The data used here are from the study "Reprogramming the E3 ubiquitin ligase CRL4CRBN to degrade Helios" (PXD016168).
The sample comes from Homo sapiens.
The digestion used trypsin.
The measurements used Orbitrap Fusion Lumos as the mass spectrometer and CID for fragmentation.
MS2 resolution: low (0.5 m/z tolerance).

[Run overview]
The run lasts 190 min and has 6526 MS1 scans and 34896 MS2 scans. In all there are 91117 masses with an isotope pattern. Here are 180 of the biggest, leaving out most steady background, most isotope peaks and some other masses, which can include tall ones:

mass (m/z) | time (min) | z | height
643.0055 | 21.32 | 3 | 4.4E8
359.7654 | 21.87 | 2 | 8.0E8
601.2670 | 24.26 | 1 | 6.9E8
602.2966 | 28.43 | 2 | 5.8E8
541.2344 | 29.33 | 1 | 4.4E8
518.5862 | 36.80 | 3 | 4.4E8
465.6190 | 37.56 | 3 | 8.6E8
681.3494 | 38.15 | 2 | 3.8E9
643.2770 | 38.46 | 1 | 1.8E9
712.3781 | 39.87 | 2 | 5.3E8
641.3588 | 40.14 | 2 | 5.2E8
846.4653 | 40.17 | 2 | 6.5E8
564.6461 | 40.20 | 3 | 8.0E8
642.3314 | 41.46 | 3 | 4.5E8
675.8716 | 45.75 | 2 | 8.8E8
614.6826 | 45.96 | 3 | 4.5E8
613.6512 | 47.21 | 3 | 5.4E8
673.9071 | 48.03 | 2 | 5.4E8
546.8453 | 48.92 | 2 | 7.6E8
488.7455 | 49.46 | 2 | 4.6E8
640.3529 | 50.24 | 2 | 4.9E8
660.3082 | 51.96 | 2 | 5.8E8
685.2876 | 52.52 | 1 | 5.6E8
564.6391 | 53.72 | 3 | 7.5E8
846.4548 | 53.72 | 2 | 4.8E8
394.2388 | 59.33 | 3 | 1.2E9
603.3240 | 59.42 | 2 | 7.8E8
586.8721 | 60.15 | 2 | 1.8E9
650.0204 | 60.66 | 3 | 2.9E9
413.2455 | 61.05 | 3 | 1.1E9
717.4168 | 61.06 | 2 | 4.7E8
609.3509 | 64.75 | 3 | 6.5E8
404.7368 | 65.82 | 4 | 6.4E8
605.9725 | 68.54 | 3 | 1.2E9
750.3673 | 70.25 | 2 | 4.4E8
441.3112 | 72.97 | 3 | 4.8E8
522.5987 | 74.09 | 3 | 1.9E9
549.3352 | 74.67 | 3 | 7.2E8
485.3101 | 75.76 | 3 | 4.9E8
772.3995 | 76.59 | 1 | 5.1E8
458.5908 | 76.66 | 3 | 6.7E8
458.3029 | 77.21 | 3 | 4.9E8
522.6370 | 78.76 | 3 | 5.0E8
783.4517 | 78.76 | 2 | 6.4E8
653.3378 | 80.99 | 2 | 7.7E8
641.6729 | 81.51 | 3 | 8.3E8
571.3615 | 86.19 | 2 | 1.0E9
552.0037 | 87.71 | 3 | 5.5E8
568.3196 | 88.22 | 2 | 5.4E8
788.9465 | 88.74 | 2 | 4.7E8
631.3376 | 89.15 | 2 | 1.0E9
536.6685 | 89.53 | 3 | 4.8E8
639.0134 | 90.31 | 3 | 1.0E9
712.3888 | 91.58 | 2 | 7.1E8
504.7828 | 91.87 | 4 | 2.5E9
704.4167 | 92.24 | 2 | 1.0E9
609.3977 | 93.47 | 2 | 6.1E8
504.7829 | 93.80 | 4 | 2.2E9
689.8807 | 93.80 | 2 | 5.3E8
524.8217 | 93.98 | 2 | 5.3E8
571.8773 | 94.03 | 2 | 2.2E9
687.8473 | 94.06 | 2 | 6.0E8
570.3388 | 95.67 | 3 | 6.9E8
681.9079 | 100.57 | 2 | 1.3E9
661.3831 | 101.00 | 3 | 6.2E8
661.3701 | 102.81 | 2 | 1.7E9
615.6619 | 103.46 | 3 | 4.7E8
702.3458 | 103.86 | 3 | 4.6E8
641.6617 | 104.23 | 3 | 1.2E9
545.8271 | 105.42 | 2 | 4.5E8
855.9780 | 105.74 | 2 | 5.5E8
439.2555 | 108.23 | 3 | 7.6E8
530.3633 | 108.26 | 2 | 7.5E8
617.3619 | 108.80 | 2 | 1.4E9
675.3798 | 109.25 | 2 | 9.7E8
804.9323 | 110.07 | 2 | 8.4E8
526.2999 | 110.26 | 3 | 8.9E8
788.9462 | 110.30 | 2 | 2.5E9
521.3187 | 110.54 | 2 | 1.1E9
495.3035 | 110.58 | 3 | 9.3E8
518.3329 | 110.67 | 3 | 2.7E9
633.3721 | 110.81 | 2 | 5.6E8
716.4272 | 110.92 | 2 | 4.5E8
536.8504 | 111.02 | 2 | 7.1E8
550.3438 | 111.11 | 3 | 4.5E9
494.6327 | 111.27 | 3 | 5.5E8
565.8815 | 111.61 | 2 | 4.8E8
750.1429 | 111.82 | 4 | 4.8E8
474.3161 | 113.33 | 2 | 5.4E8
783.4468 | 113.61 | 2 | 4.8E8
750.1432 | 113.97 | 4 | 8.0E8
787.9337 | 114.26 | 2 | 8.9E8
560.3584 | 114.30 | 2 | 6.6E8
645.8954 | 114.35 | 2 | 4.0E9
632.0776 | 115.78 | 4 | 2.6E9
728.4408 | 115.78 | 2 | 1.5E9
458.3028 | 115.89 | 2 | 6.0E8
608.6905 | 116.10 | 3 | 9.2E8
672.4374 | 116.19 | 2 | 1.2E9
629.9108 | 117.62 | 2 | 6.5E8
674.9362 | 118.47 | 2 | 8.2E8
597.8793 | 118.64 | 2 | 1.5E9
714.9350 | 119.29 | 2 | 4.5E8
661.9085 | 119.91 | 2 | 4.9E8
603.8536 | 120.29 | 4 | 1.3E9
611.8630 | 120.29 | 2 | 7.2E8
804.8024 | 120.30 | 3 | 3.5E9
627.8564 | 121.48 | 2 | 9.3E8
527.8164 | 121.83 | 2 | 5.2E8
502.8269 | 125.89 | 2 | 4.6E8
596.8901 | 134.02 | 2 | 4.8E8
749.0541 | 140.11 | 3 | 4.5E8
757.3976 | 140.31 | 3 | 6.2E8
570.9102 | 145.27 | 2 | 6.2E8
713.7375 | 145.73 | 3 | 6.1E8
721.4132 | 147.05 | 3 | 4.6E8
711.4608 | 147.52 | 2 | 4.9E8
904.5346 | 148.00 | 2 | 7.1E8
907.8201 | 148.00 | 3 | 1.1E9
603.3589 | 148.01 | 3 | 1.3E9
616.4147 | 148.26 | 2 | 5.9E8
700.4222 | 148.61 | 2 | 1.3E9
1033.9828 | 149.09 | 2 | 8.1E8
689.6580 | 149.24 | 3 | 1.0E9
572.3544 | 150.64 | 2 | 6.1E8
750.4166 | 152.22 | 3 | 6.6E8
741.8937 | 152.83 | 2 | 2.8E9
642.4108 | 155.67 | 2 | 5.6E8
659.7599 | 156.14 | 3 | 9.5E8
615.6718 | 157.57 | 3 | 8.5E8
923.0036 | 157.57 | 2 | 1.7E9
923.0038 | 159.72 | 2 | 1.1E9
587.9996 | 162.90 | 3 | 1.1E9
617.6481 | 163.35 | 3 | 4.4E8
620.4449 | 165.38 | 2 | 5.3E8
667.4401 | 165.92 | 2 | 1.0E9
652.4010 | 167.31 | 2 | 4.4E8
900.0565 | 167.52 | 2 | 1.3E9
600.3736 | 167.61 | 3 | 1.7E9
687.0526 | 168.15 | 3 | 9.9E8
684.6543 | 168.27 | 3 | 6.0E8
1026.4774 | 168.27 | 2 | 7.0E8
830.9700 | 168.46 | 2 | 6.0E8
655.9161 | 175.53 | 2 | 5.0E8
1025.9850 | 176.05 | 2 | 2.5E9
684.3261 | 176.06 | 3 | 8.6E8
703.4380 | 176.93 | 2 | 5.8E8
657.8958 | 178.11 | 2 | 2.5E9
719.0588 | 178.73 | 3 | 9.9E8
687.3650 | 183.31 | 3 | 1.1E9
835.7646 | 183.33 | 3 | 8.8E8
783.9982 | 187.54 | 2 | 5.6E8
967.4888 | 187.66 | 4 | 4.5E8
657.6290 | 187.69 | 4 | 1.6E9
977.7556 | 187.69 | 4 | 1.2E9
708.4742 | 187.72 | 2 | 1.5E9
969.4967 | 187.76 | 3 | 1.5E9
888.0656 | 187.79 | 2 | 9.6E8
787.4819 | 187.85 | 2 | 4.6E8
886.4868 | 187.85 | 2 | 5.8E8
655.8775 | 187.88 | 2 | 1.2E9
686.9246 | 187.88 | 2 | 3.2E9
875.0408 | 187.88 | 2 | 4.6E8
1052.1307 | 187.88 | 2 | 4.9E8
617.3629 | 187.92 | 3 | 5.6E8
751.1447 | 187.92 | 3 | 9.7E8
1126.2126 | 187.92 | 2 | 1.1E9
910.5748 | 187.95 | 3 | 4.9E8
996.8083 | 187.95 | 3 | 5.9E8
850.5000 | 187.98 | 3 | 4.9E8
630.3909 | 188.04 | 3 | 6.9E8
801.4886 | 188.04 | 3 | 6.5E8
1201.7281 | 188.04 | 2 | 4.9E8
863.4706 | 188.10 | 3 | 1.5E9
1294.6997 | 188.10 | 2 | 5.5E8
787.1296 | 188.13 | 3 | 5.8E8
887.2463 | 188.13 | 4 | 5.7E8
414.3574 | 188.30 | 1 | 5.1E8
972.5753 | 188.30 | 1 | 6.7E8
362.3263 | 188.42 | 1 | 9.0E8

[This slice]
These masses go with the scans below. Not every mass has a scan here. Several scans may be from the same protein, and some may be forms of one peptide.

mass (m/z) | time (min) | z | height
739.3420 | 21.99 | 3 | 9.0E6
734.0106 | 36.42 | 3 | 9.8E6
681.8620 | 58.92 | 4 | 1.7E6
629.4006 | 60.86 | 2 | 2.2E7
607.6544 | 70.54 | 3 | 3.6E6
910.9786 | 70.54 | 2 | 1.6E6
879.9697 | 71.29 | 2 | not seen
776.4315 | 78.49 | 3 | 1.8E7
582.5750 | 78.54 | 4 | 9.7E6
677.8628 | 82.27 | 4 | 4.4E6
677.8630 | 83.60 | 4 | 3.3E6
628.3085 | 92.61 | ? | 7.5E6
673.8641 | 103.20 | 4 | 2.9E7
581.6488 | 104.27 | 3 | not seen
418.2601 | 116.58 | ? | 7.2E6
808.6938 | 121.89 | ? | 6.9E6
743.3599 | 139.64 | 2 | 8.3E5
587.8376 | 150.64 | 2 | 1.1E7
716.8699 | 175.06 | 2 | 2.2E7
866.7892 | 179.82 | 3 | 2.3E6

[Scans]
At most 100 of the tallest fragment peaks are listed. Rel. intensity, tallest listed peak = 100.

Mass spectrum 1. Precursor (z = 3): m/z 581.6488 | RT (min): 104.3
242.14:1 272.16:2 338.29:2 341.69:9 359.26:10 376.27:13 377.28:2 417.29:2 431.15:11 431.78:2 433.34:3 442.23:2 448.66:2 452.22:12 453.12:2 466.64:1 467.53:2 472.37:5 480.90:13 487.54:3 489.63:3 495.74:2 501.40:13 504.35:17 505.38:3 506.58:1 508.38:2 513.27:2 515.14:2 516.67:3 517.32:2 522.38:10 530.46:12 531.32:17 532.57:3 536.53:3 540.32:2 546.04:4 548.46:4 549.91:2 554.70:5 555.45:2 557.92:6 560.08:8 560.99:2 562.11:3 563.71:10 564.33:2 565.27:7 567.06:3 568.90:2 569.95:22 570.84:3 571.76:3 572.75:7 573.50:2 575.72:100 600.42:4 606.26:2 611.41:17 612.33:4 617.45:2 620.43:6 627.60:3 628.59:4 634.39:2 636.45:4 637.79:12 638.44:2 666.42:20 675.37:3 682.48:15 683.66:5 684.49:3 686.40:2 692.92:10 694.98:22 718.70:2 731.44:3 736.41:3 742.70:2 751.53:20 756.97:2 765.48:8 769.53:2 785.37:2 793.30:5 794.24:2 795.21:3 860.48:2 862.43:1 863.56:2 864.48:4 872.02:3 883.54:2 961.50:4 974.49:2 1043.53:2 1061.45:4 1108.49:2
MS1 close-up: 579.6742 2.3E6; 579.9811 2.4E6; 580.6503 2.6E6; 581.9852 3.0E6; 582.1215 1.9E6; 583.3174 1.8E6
What each peak is: y3 = 359.26; y4 = 472.37; y6 = 682.48; y6++ = 341.69; y7 = 769.53; b3 = 600.42; b4 = 731.44; b5 = 860.48; b6 = 974.49; b7 = 1061.45; b7++ = 531.32; b10++ = 692.92; y7-H2O++ = 376.27; b7-H2O++ = 522.38; parent-H2O+++ = 575.72; y6 isotope = 683.66
Suggested sequence: [+229.1629]-QLEMENSPLLSPR
Reliability: 99%
From: Band 4.1-like protein 5 (EPB41L5, Q9HCM4)

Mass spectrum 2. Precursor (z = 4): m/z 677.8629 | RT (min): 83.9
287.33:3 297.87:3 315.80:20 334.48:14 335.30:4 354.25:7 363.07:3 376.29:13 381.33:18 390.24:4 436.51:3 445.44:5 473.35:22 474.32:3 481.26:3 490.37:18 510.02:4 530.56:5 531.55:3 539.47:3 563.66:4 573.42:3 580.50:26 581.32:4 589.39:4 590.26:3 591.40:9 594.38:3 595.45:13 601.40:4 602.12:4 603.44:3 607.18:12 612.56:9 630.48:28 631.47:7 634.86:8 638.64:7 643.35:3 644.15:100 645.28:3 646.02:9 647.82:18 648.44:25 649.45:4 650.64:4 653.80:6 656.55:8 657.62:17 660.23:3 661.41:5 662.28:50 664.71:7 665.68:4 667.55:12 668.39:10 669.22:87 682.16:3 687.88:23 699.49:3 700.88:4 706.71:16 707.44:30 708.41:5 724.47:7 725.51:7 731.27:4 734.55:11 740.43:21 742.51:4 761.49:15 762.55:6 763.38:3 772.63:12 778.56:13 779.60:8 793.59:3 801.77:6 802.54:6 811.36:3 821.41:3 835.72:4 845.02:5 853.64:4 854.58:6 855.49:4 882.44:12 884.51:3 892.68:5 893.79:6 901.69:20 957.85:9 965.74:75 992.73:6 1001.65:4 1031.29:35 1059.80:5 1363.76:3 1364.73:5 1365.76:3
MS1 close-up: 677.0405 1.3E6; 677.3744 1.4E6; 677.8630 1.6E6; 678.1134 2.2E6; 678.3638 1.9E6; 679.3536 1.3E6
What each peak is: y1 = 376.29; y2 = 490.37; y3 = 591.40; y4 = 648.44; y10++ = 661.41; y16++ = 1001.65; b2 = 481.26; b3 = 594.38; b4 = 707.44; b13++ = 845.02; b15++ = 965.74; b15+++ = 644.15; b16++ = 1031.29; b16+++ = 687.88; b17+++ = 706.71; b18+++ = 740.43; b19+++ = 778.56; y2-NH3 = 473.35; y3-H2O = 573.42; y4-H2O = 630.48; y5-H2O = 761.49; b14++ or b6 = 901.69; y2-NH3 isotope = 474.32; y4 isotope = 649.45; b4 isotope = 708.41; y5-H2O isotope = 762.55
Suggested sequence: [+229.1629]-NHILPPM[+15.9949]DHSTISLQMGTNK[+229.1629]
Reliability: 99%
From: Calponin-2 (CNN2, Q99439)

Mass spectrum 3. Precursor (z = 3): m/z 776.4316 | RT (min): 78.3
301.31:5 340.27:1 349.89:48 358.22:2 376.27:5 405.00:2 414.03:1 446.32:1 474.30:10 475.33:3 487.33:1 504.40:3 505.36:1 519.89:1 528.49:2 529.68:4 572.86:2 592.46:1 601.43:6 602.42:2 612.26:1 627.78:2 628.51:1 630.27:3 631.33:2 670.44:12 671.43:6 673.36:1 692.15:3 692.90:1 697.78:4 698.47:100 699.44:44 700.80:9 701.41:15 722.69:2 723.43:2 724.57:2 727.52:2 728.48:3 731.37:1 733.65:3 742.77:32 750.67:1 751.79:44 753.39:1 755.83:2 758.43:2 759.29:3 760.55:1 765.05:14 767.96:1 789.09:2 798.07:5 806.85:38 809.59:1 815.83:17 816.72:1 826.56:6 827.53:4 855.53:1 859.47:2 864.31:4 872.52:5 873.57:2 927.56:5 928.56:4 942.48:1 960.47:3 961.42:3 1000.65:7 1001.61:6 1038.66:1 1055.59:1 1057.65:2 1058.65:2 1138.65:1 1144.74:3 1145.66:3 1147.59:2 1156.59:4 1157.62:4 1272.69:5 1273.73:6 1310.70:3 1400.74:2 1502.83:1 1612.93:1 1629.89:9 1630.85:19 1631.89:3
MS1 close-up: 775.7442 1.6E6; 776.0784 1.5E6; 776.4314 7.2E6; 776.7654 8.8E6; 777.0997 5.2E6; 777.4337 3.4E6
What each peak is: y1 = 376.27; y2 = 504.40; y3 = 601.43; y3++ = 301.31; y4 = 698.47; y4++ = 349.89; y5 = 826.56; y11++ = 728.48; b2 = 474.30; b4 = 670.44; b6 = 872.52; b7 = 1000.65; b8 = 1057.65; b9 = 1144.74; b9++ = 572.86; b10 = 1272.69; b11 = 1400.74; b11++ = 700.80; b12++ = 751.79; b13 = 1629.89; b13++ = 815.83; y10-NH3 = 1310.70; b12-H2O++ = 742.77; b13-H2O++ = 806.85; b2 isotope = 475.33; y2 isotope = 505.36; y3 isotope = 602.42; b4 isotope = 671.43; y4 isotope = 699.44; y5 isotope = 827.53; b6 isotope = 873.57
Suggested sequence: [+229.1629]-PFPVTTQGSQQTQPPQK[+229.1629]
Reliability: 99%
From: Poly(A) polymerase alpha (PAPOLA, P51003)

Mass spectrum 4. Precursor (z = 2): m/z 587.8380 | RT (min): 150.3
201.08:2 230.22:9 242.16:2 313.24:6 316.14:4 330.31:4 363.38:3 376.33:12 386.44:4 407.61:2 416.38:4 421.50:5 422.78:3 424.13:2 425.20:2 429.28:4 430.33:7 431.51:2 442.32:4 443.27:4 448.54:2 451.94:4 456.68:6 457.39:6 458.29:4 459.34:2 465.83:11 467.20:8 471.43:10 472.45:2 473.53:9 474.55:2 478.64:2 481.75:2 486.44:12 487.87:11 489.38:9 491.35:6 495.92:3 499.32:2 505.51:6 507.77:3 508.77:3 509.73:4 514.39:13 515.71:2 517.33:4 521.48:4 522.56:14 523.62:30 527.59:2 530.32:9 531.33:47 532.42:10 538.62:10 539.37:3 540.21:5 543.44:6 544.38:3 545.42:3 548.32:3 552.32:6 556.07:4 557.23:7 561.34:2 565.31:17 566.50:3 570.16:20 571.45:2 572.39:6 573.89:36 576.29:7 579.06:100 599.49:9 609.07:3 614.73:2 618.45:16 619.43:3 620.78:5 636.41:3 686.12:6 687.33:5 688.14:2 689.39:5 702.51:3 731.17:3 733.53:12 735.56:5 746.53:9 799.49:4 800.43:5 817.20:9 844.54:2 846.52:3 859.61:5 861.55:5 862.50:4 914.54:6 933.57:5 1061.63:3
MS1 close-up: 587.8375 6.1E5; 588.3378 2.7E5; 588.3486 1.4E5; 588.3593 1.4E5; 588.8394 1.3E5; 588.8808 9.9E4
What each peak is: none made
Suggested sequence: no peptide assigned

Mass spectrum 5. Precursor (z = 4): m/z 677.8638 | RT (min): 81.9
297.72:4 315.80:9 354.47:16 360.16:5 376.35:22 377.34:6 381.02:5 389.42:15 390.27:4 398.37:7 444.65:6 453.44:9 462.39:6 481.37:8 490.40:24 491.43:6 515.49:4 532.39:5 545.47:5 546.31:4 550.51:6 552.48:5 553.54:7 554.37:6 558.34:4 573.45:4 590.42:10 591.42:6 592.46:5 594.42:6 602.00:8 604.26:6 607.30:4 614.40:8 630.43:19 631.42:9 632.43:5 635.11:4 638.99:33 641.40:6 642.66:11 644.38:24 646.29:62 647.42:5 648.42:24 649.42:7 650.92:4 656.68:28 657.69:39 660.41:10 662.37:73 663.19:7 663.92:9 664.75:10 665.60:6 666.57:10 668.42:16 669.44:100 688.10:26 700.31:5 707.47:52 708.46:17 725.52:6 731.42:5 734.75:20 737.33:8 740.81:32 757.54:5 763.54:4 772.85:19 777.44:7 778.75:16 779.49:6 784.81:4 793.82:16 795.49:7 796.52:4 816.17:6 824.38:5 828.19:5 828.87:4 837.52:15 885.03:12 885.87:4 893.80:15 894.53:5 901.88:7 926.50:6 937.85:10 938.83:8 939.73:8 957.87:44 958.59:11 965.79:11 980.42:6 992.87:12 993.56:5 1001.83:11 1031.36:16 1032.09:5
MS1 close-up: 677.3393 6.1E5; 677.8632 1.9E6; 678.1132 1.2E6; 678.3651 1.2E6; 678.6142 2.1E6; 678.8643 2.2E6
Same precursor as scan 2, but 2 min earlier. A modification may sit on another residue here, which would move the fragments between the two sites. The peaks in common include scan 2's b3, b4, b16++, b18+++, y1, y2, y4 and y16++.
What each peak is: y1 = 376.35; y2 = 490.40; y4 = 648.42; y5 = 795.49; y10++ = 669.44; y16++ = 1001.83; b2 = 481.37; b3 = 594.42; b4 = 707.47; b4++ = 354.47; b12++ = 793.82; b14++ = 893.80; b15++ = 957.87; b15+++ = 638.99; b16++ = 1031.36; b18+++ = 740.81; y4-H2O = 630.43; y1 isotope = 377.34; y2 isotope = 491.43; y4-H2O isotope = 631.42; y4 isotope = 649.42; b4 isotope = 708.46; y5 isotope = 796.52
Suggested sequence: [+229.1629]-NHILPPMDHSTISLQM[+15.9949]GTNK[+229.1629]
Reliability: 90%
Lower-ranked matches: [+229.1629]-NHILPPM[+15.9949]DHSTISLQMGTNK[+229.1629], 5%
From: Calponin-2 (CNN2, Q99439)

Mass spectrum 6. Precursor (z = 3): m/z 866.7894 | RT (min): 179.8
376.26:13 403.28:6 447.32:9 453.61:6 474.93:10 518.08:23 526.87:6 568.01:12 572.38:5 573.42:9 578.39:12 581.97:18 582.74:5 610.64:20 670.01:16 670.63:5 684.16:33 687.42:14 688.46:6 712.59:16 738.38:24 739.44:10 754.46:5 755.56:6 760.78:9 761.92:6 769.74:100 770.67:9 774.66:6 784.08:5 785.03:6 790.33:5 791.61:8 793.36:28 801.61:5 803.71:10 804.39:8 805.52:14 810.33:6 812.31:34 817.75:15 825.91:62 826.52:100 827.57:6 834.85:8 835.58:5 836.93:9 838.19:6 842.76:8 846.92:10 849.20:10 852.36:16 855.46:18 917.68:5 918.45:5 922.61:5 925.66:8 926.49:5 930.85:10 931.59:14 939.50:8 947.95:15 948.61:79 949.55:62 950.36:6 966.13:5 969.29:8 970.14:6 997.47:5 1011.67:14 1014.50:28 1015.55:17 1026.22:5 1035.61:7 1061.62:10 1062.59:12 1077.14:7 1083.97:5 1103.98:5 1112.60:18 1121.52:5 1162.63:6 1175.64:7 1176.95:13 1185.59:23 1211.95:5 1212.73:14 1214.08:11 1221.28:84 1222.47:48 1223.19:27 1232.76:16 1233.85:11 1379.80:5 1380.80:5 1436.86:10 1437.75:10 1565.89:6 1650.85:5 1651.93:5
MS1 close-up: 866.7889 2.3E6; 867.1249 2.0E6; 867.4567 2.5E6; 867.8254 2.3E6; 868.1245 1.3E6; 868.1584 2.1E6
What each peak is: none made
Suggested sequence: unidentified

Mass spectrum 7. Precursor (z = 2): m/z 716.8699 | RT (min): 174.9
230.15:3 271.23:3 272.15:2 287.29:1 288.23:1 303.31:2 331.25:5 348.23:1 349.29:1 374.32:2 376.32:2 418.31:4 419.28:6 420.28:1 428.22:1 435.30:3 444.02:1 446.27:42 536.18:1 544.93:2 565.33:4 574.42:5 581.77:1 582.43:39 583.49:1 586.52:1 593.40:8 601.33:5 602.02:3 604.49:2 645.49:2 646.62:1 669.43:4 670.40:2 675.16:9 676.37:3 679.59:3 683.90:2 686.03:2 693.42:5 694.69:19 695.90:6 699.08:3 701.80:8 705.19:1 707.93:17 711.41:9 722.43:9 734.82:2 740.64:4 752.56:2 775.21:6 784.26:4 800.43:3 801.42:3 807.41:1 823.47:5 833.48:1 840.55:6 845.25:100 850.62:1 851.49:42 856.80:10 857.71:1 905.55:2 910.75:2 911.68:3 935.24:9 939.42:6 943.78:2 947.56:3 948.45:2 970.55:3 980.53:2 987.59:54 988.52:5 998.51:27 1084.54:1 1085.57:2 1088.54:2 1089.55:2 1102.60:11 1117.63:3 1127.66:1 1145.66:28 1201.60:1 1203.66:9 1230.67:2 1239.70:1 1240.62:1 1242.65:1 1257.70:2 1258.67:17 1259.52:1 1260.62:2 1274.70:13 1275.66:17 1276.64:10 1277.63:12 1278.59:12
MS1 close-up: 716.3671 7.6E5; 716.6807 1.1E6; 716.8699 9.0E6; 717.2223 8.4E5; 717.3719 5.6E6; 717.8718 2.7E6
What each peak is: y3 = 435.30; y4 = 582.43; y5 = 711.41; y6 = 840.55; y7 = 987.59; y8 = 1102.60; b1 = 331.25; b2 = 446.27; b3 = 593.40; b4 = 722.43; b5 = 851.49; b6 = 998.51; b7 = 1145.66; b8 = 1258.67; y2-NH3 = 271.23; y5-H2O = 693.42; a7 = 1117.63; a8 = 1230.67; parent-H2O++ = 707.93; y4 isotope = 583.49; y7 isotope = 988.52; b8 isotope = 1259.52
Suggested sequence: [+229.1629]-TDFEEFFLR
Reliability: 99%
From: Ubiquinol-cytochrome c reductase complex assembly factor 1 (UQCC1, Q9NVA1)

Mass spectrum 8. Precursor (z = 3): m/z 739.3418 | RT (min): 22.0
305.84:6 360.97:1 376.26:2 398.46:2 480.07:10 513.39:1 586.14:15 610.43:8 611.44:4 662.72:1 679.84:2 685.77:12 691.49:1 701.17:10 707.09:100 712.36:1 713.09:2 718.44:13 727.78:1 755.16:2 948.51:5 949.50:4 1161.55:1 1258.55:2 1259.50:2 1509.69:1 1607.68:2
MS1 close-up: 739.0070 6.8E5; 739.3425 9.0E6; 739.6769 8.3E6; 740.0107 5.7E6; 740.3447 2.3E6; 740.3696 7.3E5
What each peak is: y1 = 376.26; y2 = 513.39; y3 = 610.43; y3++ = 305.84; y5++ = 398.46; y6++ = 480.07; y8++ = 586.14; b10 = 1258.55; b5-NH3 = 718.44; b8-H3PO4 = 948.51; b13-H3PO4++ = 755.16; parent-H3PO4+++ = 707.09; y3 isotope = 611.44
Suggested sequence: [+229.1629]-ADM[+15.9949]TASGS[+79.9663]PDYGQPHK[+229.1629]
Reliability: 65%
Lower-ranked matches: [+229.1629]-ADM[+15.9949]TAS[+79.9663]GSPDYGQPHK[+229.1629], 15%; [+229.1629]-ADM[+15.9949]T[+79.9663]ASGSPDYGQPHK[+229.1629], 5%
From: Friend leukemia integration 1 transcription factor (FLI1, Q01543)

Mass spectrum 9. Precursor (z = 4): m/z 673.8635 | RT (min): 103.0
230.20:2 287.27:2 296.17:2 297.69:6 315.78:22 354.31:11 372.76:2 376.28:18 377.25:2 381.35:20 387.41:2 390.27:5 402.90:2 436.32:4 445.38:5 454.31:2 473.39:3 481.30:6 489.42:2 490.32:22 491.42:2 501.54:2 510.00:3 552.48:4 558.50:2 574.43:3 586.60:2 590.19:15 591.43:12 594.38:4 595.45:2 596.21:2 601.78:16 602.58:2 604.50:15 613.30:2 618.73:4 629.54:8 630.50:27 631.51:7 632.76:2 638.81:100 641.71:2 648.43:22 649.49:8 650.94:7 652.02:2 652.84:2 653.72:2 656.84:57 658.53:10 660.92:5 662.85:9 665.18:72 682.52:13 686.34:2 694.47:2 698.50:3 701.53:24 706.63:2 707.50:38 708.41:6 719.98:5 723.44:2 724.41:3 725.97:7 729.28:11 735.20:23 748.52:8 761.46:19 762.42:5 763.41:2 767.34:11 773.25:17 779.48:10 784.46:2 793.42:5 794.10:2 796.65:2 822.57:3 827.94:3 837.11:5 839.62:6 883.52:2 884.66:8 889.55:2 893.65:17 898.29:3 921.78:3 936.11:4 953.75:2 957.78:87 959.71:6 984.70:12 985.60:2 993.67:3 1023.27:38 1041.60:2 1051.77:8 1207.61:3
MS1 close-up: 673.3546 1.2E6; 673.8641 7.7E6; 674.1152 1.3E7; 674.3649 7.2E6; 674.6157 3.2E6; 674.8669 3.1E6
Against scan 2, the neutral mass is about 16.00 Da lighter. Shared peaks include that scan's b2, b3, b4, y1, y2, y3 and y4. Shifted by that mass, divided by the ion's charge: that scan's b13++ to 837.11, b15++ to 957.78, b15+++ to 638.81, b16++ to 1023.27, b16+++ to 682.52.
What each peak is: y1 = 376.28; y2 = 490.32; y3 = 591.43; y4 = 648.43; y5 = 779.48; y5++ = 390.27; y16++ = 993.67; y16+++ = 662.85; b2 = 481.30; b3 = 594.38; b4 = 707.50; b4++ = 354.31; b12++ = 793.42; b13++ = 837.11; b14++ = 893.65; b15++ = 957.78; b15+++ = 638.81; b16++ = 1023.27; b16+++ = 682.52; b17++ = 1051.77; b17+++ = 701.53; b18+++ = 735.20; y5-H2O = 761.46; y16-H2O++ = 984.70; y15+++ or y4-H2O = 630.50; b19+++ or y12++ = 773.25; y1 isotope = 377.25; y2 isotope = 491.42; y4 isotope = 649.49; b4 isotope = 708.41
Suggested sequence: [+229.1629]-NHILPPMDHSTISLQMGTNK[+229.1629]
Reliability: 99%
From: Calponin-2 (CNN2, Q99439)

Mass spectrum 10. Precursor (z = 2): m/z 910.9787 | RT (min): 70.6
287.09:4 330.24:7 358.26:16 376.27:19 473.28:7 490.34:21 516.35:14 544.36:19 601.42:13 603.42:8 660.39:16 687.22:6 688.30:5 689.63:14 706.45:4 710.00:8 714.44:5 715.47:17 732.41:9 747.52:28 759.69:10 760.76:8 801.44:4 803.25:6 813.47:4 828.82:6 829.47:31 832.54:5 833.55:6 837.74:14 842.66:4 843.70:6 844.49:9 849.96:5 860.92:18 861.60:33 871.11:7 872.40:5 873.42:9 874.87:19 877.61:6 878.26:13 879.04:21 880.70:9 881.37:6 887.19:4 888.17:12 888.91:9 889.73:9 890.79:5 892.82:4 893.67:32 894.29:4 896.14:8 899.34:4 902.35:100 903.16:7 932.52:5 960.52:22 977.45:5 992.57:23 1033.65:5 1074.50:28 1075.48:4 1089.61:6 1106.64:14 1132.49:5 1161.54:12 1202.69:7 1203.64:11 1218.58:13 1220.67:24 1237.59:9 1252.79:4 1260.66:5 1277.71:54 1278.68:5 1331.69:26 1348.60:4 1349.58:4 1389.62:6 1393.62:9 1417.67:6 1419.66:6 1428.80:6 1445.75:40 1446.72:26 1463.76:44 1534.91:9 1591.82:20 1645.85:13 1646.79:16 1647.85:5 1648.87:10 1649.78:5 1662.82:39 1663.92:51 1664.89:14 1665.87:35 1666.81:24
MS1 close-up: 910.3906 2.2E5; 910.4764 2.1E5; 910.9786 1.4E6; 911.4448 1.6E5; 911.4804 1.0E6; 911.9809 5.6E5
What each peak is: y1 = 376.27; y2 = 490.34; y3 = 603.42; y4 = 660.39; y5 = 747.52; y6 = 861.60; y7 = 992.57; y8 = 1106.64; y9 = 1220.67; y10 = 1277.71; y11 = 1463.76; y11++ = 732.41; y12 = 1534.91; b1 = 287.09; b2 = 358.26; b3 = 544.36; b4 = 601.42; b5 = 715.47; b6 = 829.47; b7 = 960.52; b8 = 1074.50; b9 = 1161.54; b10 = 1218.58; b11 = 1331.69; b12 = 1445.75; y2-NH3 = 473.28; y6-NH3 = 844.49; y8-NH3 = 1089.61; y9-H2O = 1202.69; y9-NH3 = 1203.64; y10-NH3 = 1260.66; b12-NH3 = 1428.80; a2 = 330.24; a3 = 516.35; a6 = 801.44; a7 = 932.52; parent-H2O++ = 902.35; b8 isotope = 1075.48; y10 isotope = 1278.68
Suggested sequence: [+229.1629]-GAWGNNMNSGLNK[+229.1629]
Reliability: 99%
From: Friend leukemia integration 1 transcription factor (FLI1, Q01543)

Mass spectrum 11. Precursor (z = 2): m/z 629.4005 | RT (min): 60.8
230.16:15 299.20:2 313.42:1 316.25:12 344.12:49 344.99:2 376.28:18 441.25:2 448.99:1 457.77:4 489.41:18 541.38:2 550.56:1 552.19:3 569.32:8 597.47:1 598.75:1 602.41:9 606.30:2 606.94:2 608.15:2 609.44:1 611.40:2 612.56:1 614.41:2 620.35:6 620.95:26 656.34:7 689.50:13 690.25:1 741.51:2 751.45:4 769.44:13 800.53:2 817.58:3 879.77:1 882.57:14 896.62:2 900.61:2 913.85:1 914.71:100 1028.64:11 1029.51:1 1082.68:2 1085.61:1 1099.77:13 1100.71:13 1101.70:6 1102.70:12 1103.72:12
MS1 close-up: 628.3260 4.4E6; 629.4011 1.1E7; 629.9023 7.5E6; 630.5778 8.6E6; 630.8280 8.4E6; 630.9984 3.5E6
What each peak is: y1 = 376.28; y2 = 489.41; y3 = 602.41; y4 = 689.50; y5 = 817.58; y6 = 914.71; y6++ = 457.77; b1 = 344.12; b3 = 569.32; b4 = 656.34; b5 = 769.44; b6 = 882.57; b3-NH3 = 552.19; b5-H2O = 751.45; a1 = 316.25; a3 = 541.38; a5 = 741.51; parent-H2O++ = 620.35
Suggested sequence: [+229.1629]-NPQSILK[+229.1629]
Reliability: 99%
From: Ubiquinol-cytochrome c reductase complex assembly factor 1 (UQCC1, Q9NVA1)

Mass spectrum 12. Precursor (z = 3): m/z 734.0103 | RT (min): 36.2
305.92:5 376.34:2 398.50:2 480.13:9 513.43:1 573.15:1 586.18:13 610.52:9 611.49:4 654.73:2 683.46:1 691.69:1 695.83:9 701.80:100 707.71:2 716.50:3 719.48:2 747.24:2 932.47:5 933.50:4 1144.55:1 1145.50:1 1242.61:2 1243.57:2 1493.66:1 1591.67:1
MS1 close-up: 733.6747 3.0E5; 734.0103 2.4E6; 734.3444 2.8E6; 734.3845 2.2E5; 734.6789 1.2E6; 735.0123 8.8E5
What each peak is: y1 = 376.34; y2 = 513.43; y3 = 610.52; y3++ = 305.92; y6++ = 480.13; y8++ = 586.18; b5 = 719.48; b10 = 1242.61; b8-H3PO4 = 932.47; b10-H3PO4 = 1144.55; parent-H3PO4+++ = 701.80; y3 isotope = 611.49
Suggested sequence: [+229.1629]-ADMTASGS[+79.9663]PDYGQPHK[+229.1629]
Reliability: 65%
Lower-ranked matches: [+229.1629]-ADMTAS[+79.9663]GSPDYGQPHK[+229.1629], 20%
From: Friend leukemia integration 1 transcription factor (FLI1, Q01543)

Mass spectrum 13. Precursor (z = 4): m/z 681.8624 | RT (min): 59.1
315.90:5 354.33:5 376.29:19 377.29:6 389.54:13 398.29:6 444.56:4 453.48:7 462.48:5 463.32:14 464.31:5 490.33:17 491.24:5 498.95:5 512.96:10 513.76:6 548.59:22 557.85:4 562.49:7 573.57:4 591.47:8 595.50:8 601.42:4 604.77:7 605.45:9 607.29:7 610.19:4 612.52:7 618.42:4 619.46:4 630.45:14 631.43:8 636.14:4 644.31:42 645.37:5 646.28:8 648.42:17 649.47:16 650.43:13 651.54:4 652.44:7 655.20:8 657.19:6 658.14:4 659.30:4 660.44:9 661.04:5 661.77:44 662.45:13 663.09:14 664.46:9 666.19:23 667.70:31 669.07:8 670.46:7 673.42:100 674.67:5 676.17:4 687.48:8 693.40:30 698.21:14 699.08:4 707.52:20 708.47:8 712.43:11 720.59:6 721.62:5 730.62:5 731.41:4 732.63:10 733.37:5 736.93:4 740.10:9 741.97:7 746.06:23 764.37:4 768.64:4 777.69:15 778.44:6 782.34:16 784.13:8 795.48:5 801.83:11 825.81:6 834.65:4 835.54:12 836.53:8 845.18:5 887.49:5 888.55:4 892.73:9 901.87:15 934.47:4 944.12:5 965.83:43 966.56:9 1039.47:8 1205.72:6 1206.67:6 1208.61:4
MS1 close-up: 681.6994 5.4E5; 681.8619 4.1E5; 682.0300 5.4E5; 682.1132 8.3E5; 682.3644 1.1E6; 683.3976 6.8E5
Compared with scan 5, this peptide measures about 15.99 Da heavier. Recurring here: scan 5's b4, y1, y2, y4 and y5. Moved by the same mass, divided by the ion's charge: that scan's b12++ to 801.83, b14++ to 901.87, b15++ to 965.83, b15+++ to 644.31, b16++ to 1039.47.
What each peak is: y1 = 376.29; y2 = 490.33; y3 = 591.47; y4 = 648.42; y5 = 795.48; y16+++ = 673.42; b4 = 707.52; b12++ = 801.83; b14++ = 901.87; b15++ = 965.83; b15+++ = 644.31; b16++ = 1039.47; b16+++ = 693.40; b18+++ = 746.06; y4-H2O = 630.45; y5-NH3 = 778.44; y10-H2O++ = 660.44; b14-H2O++ = 892.73; b2-H2O or b10+++ = 463.32; y16-H2O+++ or y16-NH3+++ = 667.70; y1 isotope = 377.29; y2 isotope = 491.24; b4 isotope = 708.47
Suggested sequence: [+229.1629]-NHILPPM[+15.9949]DHSTISLQM[+15.9949]GTNK[+229.1629]
Reliability: 99%
From: Calponin-2 (CNN2, Q99439)

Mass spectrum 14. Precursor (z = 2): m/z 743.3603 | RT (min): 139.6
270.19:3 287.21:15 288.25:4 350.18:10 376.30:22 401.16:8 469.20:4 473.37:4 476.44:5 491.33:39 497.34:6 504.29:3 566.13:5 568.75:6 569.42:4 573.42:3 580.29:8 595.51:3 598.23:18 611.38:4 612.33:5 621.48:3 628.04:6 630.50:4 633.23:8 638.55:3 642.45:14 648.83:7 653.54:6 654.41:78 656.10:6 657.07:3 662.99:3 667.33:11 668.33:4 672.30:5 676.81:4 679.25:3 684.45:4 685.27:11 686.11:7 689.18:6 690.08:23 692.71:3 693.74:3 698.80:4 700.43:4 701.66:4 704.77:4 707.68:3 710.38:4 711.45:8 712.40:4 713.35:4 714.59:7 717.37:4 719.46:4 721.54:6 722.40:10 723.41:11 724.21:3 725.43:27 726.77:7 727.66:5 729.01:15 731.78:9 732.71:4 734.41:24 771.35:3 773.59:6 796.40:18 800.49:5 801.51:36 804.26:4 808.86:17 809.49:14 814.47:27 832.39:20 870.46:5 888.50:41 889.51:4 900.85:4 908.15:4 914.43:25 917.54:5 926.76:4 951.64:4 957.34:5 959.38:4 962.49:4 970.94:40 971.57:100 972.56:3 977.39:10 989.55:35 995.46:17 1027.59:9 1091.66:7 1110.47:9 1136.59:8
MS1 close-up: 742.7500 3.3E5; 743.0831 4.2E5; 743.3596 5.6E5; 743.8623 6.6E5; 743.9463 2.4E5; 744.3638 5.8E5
What each peak is: y1 = 376.30; y2 = 491.33; y3 = 654.41; y4 = 801.51; y5 = 888.50; y6 = 989.55; y7 = 1136.59; y8++ = 642.45; b3 = 350.18; b4 = 497.34; b5 = 598.23; b6 = 685.27; b7 = 832.39; b8 = 995.46; b9 = 1110.47; y2-H2O = 473.37; y5-H2O = 870.46; b5-H2O = 580.29; b6-H2O = 667.33; b7-H2O = 814.47; b8-H2O = 977.39; a4 = 469.20; parent-H2O++ = 734.41; b6-H2O isotope = 668.33; y5 isotope = 889.51
Suggested sequence: SDFFTSFYDK[+229.1629]
Reliability: 99%
From: Poly(A) polymerase alpha (PAPOLA, P51003)

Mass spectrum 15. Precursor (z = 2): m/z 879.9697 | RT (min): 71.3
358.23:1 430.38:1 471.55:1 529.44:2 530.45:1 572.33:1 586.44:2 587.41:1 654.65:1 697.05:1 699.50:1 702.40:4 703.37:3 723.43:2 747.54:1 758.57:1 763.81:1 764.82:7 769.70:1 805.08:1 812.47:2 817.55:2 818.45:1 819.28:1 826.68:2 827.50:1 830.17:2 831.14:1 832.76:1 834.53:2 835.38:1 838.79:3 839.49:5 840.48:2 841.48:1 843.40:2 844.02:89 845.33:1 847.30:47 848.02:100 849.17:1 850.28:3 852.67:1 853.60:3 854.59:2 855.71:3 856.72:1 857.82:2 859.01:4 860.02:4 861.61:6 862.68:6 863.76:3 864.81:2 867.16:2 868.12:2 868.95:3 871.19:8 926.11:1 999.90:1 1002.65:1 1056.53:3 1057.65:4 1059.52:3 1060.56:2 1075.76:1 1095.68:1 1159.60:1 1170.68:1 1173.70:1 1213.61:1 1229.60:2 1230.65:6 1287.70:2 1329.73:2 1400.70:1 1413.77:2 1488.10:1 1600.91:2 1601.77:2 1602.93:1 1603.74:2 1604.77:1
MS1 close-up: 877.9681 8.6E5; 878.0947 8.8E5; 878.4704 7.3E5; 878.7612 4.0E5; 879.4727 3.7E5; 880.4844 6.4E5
What each peak is: b7-H2O = 1059.52; parent-H2O++ = 871.19
Suggested sequence: [+229.1629]-QLEM[+15.9949]ENSPLLSPR
Reliability: 90%
From: Band 4.1-like protein 5 (EPB41L5, Q9HCM4)

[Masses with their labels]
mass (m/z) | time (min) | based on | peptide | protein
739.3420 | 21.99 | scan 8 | [+229.1629]-ADM[+15.9949]TASGS[+79.9663]PDYGQPHK[+229.1629] (site uncertain) | FLI1
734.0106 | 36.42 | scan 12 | [+229.1629]-ADMTASGS[+79.9663]PDYGQPHK[+229.1629] (site uncertain) | FLI1
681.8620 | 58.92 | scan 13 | [+229.1629]-NHILPPM[+15.9949]DHSTISLQM[+15.9949]GTNK[+229.1629] | CNN2
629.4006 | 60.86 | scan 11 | [+229.1629]-NPQSILK[+229.1629] | UQCC1
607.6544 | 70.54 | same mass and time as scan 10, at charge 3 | [+229.1629]-GAWGNNMNSGLNK[+229.1629] | FLI1
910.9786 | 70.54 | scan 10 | [+229.1629]-GAWGNNMNSGLNK[+229.1629] | FLI1
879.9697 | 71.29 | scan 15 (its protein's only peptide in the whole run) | [+229.1629]-QLEM[+15.9949]ENSPLLSPR | EPB41L5 (rests on one peptide)
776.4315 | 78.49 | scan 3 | [+229.1629]-PFPVTTQGSQQTQPPQK[+229.1629] | PAPOLA
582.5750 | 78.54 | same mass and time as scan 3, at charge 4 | [+229.1629]-PFPVTTQGSQQTQPPQK[+229.1629] | PAPOLA
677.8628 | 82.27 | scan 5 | [+229.1629]-NHILPPMDHSTISLQM[+15.9949]GTNK[+229.1629] (site uncertain) | CNN2
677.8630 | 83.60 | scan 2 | [+229.1629]-NHILPPM[+15.9949]DHSTISLQMGTNK[+229.1629] | CNN2
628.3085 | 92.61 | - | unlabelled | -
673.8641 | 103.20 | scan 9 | [+229.1629]-NHILPPMDHSTISLQMGTNK[+229.1629] | CNN2
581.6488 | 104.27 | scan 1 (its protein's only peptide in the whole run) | [+229.1629]-QLEMENSPLLSPR | EPB41L5 (rests on one peptide)
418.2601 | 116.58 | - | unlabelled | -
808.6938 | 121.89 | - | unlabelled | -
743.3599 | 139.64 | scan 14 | SDFFTSFYDK[+229.1629] | PAPOLA
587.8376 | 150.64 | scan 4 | unlabelled | -
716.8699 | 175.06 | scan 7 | [+229.1629]-TDFEEFFLR | UQCC1
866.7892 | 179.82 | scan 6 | unlabelled | -

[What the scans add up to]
- Scans 3 and 14: 2 peptides of Poly(A) polymerase alpha (PAPOLA, P51003). These scans cover residues 2-18 and 127-136 of its 745 residues.
- Scans 7 and 11: 2 peptides of Ubiquinol-cytochrome c reductase complex assembly factor 1 (UQCC1, Q9NVA1). These scans cover residues 128-136 and 282-288 of its 299 residues.
- Scans 8, 10 and 12: 2 peptides of Friend leukemia integration 1 transcription factor (FLI1, Q01543). These scans cover residues 32-47 and 228-240 of its 452 residues.